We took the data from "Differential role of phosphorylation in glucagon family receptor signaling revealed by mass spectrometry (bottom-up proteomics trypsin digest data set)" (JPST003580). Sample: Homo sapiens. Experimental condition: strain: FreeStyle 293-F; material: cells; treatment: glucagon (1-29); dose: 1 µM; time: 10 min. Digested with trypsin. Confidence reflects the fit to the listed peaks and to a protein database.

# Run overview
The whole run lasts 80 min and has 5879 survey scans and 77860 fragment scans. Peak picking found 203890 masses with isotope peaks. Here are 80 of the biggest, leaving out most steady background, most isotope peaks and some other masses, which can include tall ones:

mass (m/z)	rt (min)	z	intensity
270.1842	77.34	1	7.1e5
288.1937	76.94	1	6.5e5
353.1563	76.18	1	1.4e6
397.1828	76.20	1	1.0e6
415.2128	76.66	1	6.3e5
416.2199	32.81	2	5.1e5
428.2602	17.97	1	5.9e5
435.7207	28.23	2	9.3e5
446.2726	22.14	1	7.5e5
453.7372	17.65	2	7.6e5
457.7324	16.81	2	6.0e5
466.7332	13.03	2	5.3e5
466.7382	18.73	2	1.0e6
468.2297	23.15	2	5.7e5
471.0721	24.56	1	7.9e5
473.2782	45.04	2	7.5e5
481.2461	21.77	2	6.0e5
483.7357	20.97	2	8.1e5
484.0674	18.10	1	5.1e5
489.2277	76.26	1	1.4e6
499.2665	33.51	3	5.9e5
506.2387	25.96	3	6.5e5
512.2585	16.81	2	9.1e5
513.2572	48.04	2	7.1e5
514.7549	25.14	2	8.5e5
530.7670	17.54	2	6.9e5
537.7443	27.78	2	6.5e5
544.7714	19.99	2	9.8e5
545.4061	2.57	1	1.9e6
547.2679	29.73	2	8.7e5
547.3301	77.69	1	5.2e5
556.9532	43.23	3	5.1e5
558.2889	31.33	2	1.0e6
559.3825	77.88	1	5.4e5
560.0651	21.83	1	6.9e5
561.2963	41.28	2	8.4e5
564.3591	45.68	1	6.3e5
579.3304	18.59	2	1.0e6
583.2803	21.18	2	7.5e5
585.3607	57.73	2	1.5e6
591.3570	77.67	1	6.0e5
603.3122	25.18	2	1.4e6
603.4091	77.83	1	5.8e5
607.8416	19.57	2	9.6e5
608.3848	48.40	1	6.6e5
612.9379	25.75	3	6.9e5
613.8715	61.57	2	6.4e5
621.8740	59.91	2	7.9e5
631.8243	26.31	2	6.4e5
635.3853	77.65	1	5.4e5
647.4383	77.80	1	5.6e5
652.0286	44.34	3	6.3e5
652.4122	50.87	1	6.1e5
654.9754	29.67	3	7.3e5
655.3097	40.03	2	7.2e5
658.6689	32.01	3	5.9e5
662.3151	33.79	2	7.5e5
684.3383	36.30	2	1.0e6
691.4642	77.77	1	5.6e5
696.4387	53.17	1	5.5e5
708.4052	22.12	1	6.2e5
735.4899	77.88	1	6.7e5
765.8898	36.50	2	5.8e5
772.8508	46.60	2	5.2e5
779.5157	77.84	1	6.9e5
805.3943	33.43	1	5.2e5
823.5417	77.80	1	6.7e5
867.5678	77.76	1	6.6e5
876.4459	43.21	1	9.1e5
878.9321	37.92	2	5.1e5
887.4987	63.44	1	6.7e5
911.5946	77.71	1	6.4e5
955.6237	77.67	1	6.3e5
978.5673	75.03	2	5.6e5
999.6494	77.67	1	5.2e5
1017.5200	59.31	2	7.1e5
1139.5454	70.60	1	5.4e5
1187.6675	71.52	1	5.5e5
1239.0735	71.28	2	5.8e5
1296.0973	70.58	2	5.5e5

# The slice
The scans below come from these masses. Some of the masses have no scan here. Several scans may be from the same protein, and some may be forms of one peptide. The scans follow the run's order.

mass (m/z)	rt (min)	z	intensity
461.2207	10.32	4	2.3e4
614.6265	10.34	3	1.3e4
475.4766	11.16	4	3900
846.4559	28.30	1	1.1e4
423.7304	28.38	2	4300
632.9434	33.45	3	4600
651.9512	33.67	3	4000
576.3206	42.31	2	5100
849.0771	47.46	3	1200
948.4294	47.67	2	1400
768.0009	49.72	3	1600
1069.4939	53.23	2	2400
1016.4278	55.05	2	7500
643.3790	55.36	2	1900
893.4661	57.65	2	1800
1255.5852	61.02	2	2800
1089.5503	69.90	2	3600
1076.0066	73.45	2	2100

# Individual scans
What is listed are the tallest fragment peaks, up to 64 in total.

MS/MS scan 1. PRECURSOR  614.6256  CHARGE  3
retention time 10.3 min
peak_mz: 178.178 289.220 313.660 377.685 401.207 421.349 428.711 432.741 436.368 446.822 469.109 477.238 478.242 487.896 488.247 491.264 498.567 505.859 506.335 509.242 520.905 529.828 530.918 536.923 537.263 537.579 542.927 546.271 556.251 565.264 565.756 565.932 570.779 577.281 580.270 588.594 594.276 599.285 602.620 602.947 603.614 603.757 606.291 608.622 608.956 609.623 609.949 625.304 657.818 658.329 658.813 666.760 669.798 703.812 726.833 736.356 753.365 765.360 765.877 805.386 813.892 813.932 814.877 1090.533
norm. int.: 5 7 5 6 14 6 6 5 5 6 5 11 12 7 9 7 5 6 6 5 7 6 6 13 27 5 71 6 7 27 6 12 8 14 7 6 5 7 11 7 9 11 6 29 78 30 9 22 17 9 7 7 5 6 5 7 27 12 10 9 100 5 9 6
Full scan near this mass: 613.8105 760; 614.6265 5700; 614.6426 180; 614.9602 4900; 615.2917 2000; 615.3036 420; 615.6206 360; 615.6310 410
Suggested sequence: NTPSQHSHSIQHSPER
Confidence in the match: 99%
Close rivals: none close
Protein: Bcl-2-associated transcription factor 1 (BCLAF1, Q9NYF8)
Peak assignments:
ion	m/z
y3	401.207
y4	488.247
y5	625.304
y6	753.365
y8^2+	477.238
y9	1090.533
y11^2+	657.818
y13^2+	765.360
y14^2+	813.892
y14^3+	542.927
y9-17^2+	537.263
y14-17^2+	805.386
precursor-18^3+	608.622
precursor-17^3+	608.956

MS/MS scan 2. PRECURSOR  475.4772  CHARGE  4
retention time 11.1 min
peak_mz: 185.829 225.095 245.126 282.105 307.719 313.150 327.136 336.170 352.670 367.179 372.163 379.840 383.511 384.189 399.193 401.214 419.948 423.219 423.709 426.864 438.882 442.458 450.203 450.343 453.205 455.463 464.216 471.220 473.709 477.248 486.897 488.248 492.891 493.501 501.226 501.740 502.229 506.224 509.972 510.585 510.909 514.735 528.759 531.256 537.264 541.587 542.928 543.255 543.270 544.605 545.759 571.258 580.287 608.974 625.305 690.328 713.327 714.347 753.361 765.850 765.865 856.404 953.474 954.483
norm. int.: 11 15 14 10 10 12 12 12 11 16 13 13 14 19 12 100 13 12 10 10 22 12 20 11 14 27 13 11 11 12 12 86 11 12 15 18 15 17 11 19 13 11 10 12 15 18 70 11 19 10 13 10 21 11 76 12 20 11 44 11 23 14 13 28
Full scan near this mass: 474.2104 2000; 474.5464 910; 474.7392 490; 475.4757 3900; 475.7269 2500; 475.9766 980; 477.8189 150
Compared with scan 1, this peptide measures about 57.02 Da heavier. Recurring here: that scan's y3, y4, y5, y6, y8^2+ and y14^3+.
Suggested sequence: [Carbamidomethyl]-NTPSQHSHSIQHSPER
Confidence in the match: 55%
Close rivals: NTPSQHSH[Carbamidomethyl]SIQHSPER (5%); NTPSQH[Carbamidomethyl]SHSIQHSPER (5%)
Same sequence; the site is what is uncertain.
Protein: Bcl-2-associated transcription factor 1 (BCLAF1, Q9NYF8), if the peptide is right
Peak assignments (first sequence):
ion	m/z
y3	401.214
y4	488.248
y5	625.305
y6	753.361
y8	953.474
y8^2+	477.248
y11^3+	438.882
y13^3+	510.585
y14^3+	542.928
b8^2+	473.709
b12^3+	471.220
y3-17	384.189
y9-17^2+	537.264
y10-18^2+	580.287
y12-17^2+	713.327
a2	245.126
int. PSQ	313.150

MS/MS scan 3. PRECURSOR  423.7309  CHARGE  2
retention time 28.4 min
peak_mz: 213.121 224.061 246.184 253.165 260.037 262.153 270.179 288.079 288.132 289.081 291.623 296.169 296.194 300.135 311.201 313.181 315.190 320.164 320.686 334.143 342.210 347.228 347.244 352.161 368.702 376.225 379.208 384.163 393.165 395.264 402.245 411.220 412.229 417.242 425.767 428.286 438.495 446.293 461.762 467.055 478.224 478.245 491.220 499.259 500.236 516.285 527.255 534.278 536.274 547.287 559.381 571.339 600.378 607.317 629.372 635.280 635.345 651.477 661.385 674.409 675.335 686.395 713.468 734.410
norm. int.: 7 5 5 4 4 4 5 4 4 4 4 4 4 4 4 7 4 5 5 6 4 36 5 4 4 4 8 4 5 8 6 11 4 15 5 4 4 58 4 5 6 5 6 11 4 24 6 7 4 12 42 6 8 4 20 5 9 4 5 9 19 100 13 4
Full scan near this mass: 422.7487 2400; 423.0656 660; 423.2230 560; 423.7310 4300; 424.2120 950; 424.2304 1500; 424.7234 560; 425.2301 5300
Suggested sequence: [Carbamidomethyl]-DDLVTVK
Confidence in the match: 85%
Close rivals: D[Carbamidomethyl]DLVTVK (5%)
Same sequence; the site is what is uncertain.
Protein: Dihydrolipoyllysine-residue succinyltransferase component of 2-oxoglutarate dehydrogenase complex, mitochondrial (DLST, P36957)
Peak assignments (first sequence):
ion	m/z
y2	246.184
y3	347.228
y4	446.293
y5	559.381
y6	674.409
b2	288.079
b4	500.236
y4-18	428.286

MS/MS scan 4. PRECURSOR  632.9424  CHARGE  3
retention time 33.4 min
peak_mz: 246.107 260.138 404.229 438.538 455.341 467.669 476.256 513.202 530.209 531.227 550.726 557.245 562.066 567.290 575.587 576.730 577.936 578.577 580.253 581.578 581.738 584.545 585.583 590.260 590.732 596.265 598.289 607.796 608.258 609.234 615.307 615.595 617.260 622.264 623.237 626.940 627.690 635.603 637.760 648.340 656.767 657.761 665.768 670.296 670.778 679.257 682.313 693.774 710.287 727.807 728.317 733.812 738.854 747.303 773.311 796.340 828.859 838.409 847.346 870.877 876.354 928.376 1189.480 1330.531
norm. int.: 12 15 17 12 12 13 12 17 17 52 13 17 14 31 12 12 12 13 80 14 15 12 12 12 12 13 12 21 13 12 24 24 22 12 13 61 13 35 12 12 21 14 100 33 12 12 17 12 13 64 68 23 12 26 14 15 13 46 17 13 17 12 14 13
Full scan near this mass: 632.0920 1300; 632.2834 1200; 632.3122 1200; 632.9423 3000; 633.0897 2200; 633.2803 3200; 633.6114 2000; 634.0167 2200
Suggested sequence: GTFHDDRDDGVDYWAK
Confidence in the match: 90%
Close rivals: none close
Protein: a variant or close relative of Bcl-2-associated transcription factor 1 (BCLAF1, Q9NYF8)
Peak assignments:
ion	m/z
y3	404.229
y4	567.290
y5	682.313
y7	838.409
y11^2+	670.296
y12^2+	727.807
y13^2+	796.340
y13^3+	531.227
y14^3+	580.253
b9^2+	530.209
b11^2+	608.258
b12	1330.531
b12^2+	665.768
b13^2+	747.303
b12-18^2+	656.767
precursor-18^3+	626.940

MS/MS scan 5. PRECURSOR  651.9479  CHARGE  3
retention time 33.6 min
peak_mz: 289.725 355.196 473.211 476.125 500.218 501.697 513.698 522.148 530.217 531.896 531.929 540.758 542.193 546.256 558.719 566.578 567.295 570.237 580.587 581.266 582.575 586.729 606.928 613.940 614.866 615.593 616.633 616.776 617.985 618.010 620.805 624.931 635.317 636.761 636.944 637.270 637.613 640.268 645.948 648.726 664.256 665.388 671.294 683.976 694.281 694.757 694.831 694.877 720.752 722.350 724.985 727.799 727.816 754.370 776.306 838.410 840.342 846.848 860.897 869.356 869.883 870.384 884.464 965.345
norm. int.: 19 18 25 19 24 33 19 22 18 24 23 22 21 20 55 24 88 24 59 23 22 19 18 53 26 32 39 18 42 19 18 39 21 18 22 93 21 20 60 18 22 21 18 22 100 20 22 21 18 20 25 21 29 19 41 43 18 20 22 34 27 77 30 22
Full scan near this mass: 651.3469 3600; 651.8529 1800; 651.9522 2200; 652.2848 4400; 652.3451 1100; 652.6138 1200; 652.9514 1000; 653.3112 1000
Suggested sequence: [Carbamidomethyl]-GTFHDDRDDGVDYWAK
Confidence in the match: 25%
Close rivals: GTFH[Carbamidomethyl]DDRDDGVDYWAK (5%)
Same sequence; the site is what is uncertain.
Protein: a variant or close relative of Bcl-2-associated transcription factor 1 (BCLAF1, Q9NYF8), if the peptide is right
Peak assignments (first sequence):
ion	m/z
y4	567.295
y7	838.410
y12^2+	727.816
y14^2+	869.883
y15^3+	613.940
b4	500.218
b9^2+	558.719
b11^2+	636.761
b12^2+	694.281
b7-17	869.356
precursor-18^3+	645.948

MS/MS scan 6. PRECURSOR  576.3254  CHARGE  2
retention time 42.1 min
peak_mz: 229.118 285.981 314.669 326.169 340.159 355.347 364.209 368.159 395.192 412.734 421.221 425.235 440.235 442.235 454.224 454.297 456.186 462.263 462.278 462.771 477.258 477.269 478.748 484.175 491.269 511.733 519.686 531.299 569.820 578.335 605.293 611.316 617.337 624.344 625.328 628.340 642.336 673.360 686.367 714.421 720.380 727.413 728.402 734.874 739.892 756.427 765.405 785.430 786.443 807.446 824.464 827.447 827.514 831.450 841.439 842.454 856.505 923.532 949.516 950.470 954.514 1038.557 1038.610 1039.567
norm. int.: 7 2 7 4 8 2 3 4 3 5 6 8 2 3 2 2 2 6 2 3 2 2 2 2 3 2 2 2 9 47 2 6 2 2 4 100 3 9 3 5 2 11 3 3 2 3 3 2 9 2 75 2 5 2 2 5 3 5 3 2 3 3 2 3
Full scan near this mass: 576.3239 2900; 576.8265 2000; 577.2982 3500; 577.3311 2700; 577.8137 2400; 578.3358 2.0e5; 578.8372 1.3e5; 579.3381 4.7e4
Suggested sequence: IDVPVPEVQR
Confidence in the match: 99%
Close rivals: none close
Protein: NADH dehydrogenase [ubiquinone] 1 alpha subcomplex subunit 10, mitochondrial (NDUFA10, O95299)
Peak assignments:
ion	m/z
y5	628.340
y5^2+	314.669
y6	727.413
y6^2+	364.209
y7	824.464
y7^2+	412.734
y8	923.532
y8^2+	462.263
y9	1038.557
b2	229.118
b4	425.235
y5-17	611.316
y7-17	807.446
b8-18	831.450
int. VPE	326.169
y9 isotope	1039.567

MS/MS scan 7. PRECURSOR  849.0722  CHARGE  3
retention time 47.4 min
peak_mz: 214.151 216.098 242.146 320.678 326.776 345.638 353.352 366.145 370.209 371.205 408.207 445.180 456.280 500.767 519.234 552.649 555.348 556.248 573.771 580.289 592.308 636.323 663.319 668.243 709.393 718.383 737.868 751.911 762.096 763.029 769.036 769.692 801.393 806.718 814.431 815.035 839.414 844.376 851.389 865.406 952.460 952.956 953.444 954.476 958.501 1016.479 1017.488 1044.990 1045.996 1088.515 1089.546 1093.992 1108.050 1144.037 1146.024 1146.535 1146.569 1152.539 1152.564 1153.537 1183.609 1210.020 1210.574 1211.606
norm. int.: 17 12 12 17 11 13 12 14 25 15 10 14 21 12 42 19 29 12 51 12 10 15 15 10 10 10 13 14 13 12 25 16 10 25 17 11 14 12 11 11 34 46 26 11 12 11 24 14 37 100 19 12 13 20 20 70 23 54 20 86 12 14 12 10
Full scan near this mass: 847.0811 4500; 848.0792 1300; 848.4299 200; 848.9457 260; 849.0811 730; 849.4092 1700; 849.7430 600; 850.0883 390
Suggested sequence: unknown

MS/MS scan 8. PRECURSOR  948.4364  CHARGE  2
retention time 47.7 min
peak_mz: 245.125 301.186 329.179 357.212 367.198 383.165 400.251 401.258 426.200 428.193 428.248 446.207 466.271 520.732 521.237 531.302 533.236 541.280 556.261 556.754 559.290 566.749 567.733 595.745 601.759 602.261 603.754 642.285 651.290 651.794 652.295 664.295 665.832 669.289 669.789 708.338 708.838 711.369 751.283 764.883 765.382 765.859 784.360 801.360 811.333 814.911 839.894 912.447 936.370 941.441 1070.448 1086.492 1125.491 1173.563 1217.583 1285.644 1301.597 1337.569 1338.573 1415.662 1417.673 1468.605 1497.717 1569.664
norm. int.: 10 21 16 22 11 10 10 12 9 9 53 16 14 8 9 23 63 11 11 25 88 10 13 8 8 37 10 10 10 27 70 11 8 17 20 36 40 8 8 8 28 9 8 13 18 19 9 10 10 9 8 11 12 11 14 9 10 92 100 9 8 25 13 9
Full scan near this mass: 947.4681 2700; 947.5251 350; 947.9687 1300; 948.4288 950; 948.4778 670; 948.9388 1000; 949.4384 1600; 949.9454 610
Suggested sequence: ASGIVMPDGSGIYDPC[Carbamidomethyl]EK
Confidence in the match: 85%
Close rivals: none close
Protein: Interleukin enhancer-binding factor 3 (ILF3, Q12906)
Peak assignments:
ion	m/z
y4	533.236
y6	811.333
y10	1125.491
y12	1337.569
y12^2+	669.289
y13	1468.605
b4	329.179
b5	428.248
b6	559.290
b6-18	541.280
a4	301.186
int. SGIV	357.212
y12^2+ isotope	669.789
y12 isotope	1338.573

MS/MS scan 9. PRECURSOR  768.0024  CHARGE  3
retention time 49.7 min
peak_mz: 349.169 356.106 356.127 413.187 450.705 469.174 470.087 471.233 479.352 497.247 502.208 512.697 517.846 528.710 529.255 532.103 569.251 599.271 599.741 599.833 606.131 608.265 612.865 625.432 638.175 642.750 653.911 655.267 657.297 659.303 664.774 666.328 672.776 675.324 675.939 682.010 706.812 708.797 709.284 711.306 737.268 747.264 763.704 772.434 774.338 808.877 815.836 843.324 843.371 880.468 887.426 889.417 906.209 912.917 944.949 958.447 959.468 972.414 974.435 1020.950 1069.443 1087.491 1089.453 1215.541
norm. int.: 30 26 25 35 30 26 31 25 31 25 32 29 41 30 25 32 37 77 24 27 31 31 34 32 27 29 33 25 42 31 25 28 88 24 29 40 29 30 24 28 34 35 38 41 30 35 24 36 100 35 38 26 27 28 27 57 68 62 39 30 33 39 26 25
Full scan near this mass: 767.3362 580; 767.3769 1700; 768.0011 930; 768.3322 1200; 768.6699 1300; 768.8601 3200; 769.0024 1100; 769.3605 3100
Suggested sequence: [Carbamidomethyl]-GRAEGEWEDQEALDYFSDK
Confidence in the match: 55%
Close rivals: GRAE[Carbamidomethyl]GEWEDQEALDYFSDK (5%); GRAEGE[Carbamidomethyl]WEDQEALDYFSDK (5%)
Same sequence; the site is what is uncertain.
Protein: Bcl-2-associated transcription factor 1 (BCLAF1, Q9NYF8), if the peptide is right
Peak assignments (first sequence):
ion	m/z
y3	349.169
y5	659.303
y6	774.338
y7	887.426
y8	958.447
y9	1087.491
y10	1215.541
b4	471.233
b6	657.297
b7	843.371
b8	972.414
b10^2+	608.265
b11^2+	672.776
b17^2+	1020.950
y10-18^2+	599.271
b7-18^2+	413.187
b9-18	1069.443
b10-17^2+	599.741

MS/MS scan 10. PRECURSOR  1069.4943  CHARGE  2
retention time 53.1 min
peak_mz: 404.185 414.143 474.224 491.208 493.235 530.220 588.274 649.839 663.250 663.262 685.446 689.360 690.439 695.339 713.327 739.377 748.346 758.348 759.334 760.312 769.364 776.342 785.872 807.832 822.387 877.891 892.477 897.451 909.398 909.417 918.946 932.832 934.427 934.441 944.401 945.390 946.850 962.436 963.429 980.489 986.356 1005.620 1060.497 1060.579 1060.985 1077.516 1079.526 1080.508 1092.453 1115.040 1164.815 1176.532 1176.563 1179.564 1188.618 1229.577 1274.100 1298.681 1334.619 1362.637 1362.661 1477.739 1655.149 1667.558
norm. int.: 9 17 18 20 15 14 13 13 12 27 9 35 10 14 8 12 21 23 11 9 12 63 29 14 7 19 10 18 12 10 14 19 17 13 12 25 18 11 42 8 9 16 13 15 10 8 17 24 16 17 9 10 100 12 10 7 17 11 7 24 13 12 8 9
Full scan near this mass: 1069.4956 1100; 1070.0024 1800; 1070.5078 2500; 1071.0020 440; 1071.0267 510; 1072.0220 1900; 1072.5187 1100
Suggested sequence: [Carbamidomethyl]-SSATSGDIWPGLSAYDNSPR
Confidence in the match: 35%
Close rivals: none close
Protein: Bcl-2-associated transcription factor 1 (BCLAF1, Q9NYF8), if the peptide is right
Peak assignments:
ion	m/z
y5	588.274
y7	822.387
y8	909.398
y10	1079.526
y11	1176.563
y12	1362.637
b4	404.185
b5	491.208
b7	663.262
b8	776.342
b9	962.436
b12	1229.577
y17-18^2+	909.417
b6-18	530.220
b9-18	944.401
a8	748.346
a9	934.427
precursor-18^2+	1060.497
precursor-17^2+	1060.985

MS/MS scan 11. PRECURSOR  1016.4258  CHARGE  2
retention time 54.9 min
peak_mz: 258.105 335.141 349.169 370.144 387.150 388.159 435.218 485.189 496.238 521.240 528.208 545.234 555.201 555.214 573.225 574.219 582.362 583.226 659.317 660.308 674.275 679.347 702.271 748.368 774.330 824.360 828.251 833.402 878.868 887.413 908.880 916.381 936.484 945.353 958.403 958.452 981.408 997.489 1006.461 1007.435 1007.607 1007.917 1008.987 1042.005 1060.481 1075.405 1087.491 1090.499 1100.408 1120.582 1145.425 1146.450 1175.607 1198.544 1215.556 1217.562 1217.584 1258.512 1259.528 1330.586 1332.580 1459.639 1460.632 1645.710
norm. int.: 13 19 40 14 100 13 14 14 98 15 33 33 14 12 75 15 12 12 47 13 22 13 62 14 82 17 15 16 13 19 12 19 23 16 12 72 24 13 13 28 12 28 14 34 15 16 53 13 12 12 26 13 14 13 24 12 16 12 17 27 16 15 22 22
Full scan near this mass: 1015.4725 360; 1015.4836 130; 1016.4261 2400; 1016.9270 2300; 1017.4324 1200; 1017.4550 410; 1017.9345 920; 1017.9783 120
Suggested sequence: AEGEWEDQEALDYFSDK
Confidence in the match: 99%
Close rivals: none close
Protein: Bcl-2-associated transcription factor 1 (BCLAF1, Q9NYF8)
Peak assignments:
ion	m/z
y3	349.169
y4	496.238
y6	774.330
y7	887.413
y8	958.452
y9	1087.491
y10	1215.556
y11	1330.586
y12	1459.639
y13	1645.710
y15^2+	916.381
b3	258.105
b4	387.150
b5	573.225
b6	702.271
b8	945.353
b10	1145.425
b11	1258.512
y10-17	1198.544
y14-18^2+	878.868
b5-18	555.214
a5	545.234
a6	674.275
precursor-18^2+	1007.435
precursor-17^2+	1007.917
y12 isotope	1460.632

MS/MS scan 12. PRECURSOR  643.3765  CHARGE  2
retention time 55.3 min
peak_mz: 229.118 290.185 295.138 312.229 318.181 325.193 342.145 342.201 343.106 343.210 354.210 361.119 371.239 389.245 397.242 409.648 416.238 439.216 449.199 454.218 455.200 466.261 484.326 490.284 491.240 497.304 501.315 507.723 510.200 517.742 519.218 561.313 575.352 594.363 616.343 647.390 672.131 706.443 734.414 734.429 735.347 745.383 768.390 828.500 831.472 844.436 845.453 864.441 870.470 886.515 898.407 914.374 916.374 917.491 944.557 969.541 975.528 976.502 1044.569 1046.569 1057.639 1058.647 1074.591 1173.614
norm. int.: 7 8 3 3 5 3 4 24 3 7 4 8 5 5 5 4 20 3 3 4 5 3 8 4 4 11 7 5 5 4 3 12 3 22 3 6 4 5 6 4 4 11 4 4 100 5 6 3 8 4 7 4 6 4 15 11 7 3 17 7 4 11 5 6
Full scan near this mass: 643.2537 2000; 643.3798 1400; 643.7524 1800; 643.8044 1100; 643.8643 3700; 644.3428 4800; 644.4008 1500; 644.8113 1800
Suggested sequence: VEILPSYIPVR
Confidence in the match: 99%
Close rivals: none close
Protein: Gamma-tubulin complex component 4 (TUBGCP4, Q9UGJ1)
Peak assignments:
ion	m/z
y3	371.239
y4	484.326
y5	647.390
y6	734.414
y7	831.472
y7^2+	416.238
y8	944.557
y9	1057.639
b2	229.118
b3	342.201
y3-17	354.210

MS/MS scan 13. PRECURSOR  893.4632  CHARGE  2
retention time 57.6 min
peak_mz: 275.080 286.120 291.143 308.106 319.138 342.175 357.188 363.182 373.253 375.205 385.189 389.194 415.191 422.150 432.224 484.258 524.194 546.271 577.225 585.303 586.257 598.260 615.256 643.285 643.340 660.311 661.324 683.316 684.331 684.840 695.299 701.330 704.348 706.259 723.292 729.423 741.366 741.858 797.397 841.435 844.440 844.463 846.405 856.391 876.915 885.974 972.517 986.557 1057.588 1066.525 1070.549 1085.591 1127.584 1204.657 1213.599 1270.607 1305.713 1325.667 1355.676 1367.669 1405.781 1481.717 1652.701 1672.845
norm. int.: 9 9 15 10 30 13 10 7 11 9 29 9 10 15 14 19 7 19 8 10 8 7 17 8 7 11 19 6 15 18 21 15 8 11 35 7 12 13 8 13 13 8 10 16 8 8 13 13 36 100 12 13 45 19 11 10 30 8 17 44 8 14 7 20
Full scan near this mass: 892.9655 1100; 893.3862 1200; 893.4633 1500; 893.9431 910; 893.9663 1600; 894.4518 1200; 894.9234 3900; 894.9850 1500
Suggested sequence: EAIC[Carbamidomethyl]NLLQDQDLVVR
Confidence in the match: 80%
Close rivals: none close
Protein: Importin-11 (IPO11, Q9UI26), if the peptide is right
Peak assignments:
ion	m/z
y3	373.253
y6	729.423
y7	844.463
y8	972.517
y9	1085.591
b6	701.330
b6-18	683.316
b7-17	797.397

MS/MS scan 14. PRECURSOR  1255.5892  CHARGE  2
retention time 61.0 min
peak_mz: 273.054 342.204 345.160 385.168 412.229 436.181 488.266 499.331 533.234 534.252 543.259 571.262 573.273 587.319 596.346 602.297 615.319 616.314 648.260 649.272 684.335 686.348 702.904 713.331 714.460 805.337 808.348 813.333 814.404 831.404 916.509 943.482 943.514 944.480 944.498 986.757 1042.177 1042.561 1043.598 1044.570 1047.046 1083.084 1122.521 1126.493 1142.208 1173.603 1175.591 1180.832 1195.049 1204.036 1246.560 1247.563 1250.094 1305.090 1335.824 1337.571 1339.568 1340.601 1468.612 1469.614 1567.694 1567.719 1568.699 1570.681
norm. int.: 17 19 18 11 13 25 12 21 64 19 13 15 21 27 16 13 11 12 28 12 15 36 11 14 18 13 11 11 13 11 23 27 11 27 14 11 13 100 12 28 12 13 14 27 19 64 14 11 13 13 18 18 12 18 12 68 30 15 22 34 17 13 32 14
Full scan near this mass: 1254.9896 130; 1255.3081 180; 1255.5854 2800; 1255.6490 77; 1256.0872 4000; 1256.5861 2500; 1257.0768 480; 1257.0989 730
Relative to scan 8, the neutral mass is about 614.31 Da heavier. Shared peaks include that scan's y4, y12 and y13. Moved by the same mass: that scan's b4 to 943.482 (b9 here), b5 to 1042.561 (b10 here), b6 to 1173.603 (b11 here).
Suggested sequence: VLEC[Carbamidomethyl]LASGIVMPDGSGIYDPC[Carbamidomethyl]EK
Confidence in the match: 90%
Close rivals: none close
Protein: Interleukin enhancer-binding factor 3 (ILF3, Q12906)
Peak assignments:
ion	m/z
y3	436.181
y4	533.234
y5	648.260
y12	1337.571
y13	1468.612
y14	1567.694
b3	342.204
b5	615.319
b6	686.348
b9	943.482
b10	1042.561
b11	1173.603
a5	587.319
precursor-18^2+	1246.560
int. C[Carbamidomethyl]LA	345.160
b9 isotope	944.480
y13 isotope	1469.614

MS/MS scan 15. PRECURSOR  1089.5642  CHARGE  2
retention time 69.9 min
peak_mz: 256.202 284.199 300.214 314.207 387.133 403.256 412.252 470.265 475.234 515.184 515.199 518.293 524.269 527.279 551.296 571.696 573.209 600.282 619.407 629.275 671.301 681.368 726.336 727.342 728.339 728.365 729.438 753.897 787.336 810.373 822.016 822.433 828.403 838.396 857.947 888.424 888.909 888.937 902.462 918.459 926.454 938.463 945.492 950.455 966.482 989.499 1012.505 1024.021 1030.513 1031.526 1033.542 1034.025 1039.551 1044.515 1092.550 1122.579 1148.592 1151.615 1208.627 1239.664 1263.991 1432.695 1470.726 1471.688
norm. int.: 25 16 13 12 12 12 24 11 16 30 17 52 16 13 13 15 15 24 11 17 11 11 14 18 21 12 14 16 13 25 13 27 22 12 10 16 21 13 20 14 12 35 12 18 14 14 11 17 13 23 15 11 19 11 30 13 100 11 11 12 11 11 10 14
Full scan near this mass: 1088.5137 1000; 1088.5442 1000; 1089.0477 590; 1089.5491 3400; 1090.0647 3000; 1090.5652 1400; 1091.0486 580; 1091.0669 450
Suggested sequence: YLLQYQEPIPC[Carbamidomethyl]EQLVTAL
Confidence in the match: 80%
Close rivals: none close
Protein: Proteasome subunit alpha type-4 (PSMA4, P25789), if the peptide is right
Peak assignments:
ion	m/z
y4	403.256
y9	1030.513
b4	518.293
b5	681.368
b7	938.463
b9	1148.592
y9-18	1012.505
int. LVT	314.207
int. PC[Carbamidomethyl]E	387.133
int. PC[Carbamidomethyl]EQLV	727.342

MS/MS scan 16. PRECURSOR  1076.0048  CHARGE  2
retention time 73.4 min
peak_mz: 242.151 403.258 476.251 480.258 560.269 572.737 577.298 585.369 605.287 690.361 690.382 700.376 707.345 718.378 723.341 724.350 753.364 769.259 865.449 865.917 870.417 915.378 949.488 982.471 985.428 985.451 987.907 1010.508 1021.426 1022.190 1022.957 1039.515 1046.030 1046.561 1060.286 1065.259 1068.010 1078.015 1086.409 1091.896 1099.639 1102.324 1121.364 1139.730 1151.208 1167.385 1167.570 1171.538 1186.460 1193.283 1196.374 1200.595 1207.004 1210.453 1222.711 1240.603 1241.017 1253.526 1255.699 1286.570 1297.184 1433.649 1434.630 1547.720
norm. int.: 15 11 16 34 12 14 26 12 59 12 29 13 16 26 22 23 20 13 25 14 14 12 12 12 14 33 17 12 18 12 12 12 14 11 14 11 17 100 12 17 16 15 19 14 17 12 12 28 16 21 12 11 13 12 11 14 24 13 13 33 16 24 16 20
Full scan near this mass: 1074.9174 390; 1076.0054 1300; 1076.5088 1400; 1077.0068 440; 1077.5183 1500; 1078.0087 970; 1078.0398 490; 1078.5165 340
Suggested sequence: GLAAYELFDSVDFDQWFK
Confidence in the match: 99%
Close rivals: none close
Protein: Importin-11 (IPO11, Q9UI26)
Peak assignments:
ion	m/z
y3	480.258
y5	723.341
y6	870.417
y7	985.451
y9	1171.538
y10	1286.570
y11	1433.649
b3	242.151
b5	476.251
b6	605.287
b7	718.378
b8	865.449
b7-18	700.376
a6	577.298
a7	690.382

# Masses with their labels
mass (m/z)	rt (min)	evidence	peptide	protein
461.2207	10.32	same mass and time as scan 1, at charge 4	NTPSQHSHSIQHSPER	BCLAF1
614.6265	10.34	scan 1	NTPSQHSHSIQHSPER	BCLAF1
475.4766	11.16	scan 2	[Carbamidomethyl]-NTPSQHSHSIQHSPER (uncertain)	BCLAF1, if the peptide is right
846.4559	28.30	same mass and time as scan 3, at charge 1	[Carbamidomethyl]-DDLVTVK (site uncertain)	DLST
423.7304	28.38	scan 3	[Carbamidomethyl]-DDLVTVK (site uncertain)	DLST
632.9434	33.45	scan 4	GTFHDDRDDGVDYWAK	a variant or close relative of BCLAF1
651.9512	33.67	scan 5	[Carbamidomethyl]-GTFHDDRDDGVDYWAK (only a guess)	a variant or close relative of BCLAF1, if the peptide is right
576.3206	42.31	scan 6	IDVPVPEVQR	NDUFA10
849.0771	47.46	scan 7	unknown	-
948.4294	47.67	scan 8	ASGIVMPDGSGIYDPC[Carbamidomethyl]EK	ILF3
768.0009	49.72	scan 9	[Carbamidomethyl]-GRAEGEWEDQEALDYFSDK (uncertain)	BCLAF1, if the peptide is right
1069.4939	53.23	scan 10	[Carbamidomethyl]-SSATSGDIWPGLSAYDNSPR (only a guess)	BCLAF1, if the peptide is right
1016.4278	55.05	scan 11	AEGEWEDQEALDYFSDK	BCLAF1
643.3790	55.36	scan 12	VEILPSYIPVR	TUBGCP4
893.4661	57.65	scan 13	EAIC[Carbamidomethyl]NLLQDQDLVVR (uncertain)	IPO11, if the peptide is right
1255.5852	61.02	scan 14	VLEC[Carbamidomethyl]LASGIVMPDGSGIYDPC[Carbamidomethyl]EK	ILF3
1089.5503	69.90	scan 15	YLLQYQEPIPC[Carbamidomethyl]EQLVTAL (uncertain)	PSMA4, if the peptide is right
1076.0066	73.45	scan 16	GLAAYELFDSVDFDQWFK	IPO11

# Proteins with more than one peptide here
- Scans 1, 4 and 11: 3 peptides of Bcl-2-associated transcription factor 1 (BCLAF1, Q9NYF8) or of its close relatives. Scans 2, 5, 9 and 10 may belong here too.
- Scans 8 and 14: 2 peptides of Interleukin enhancer-binding factor 3 (ILF3, Q12906). These scans cover residues 275-297 of its 894 residues.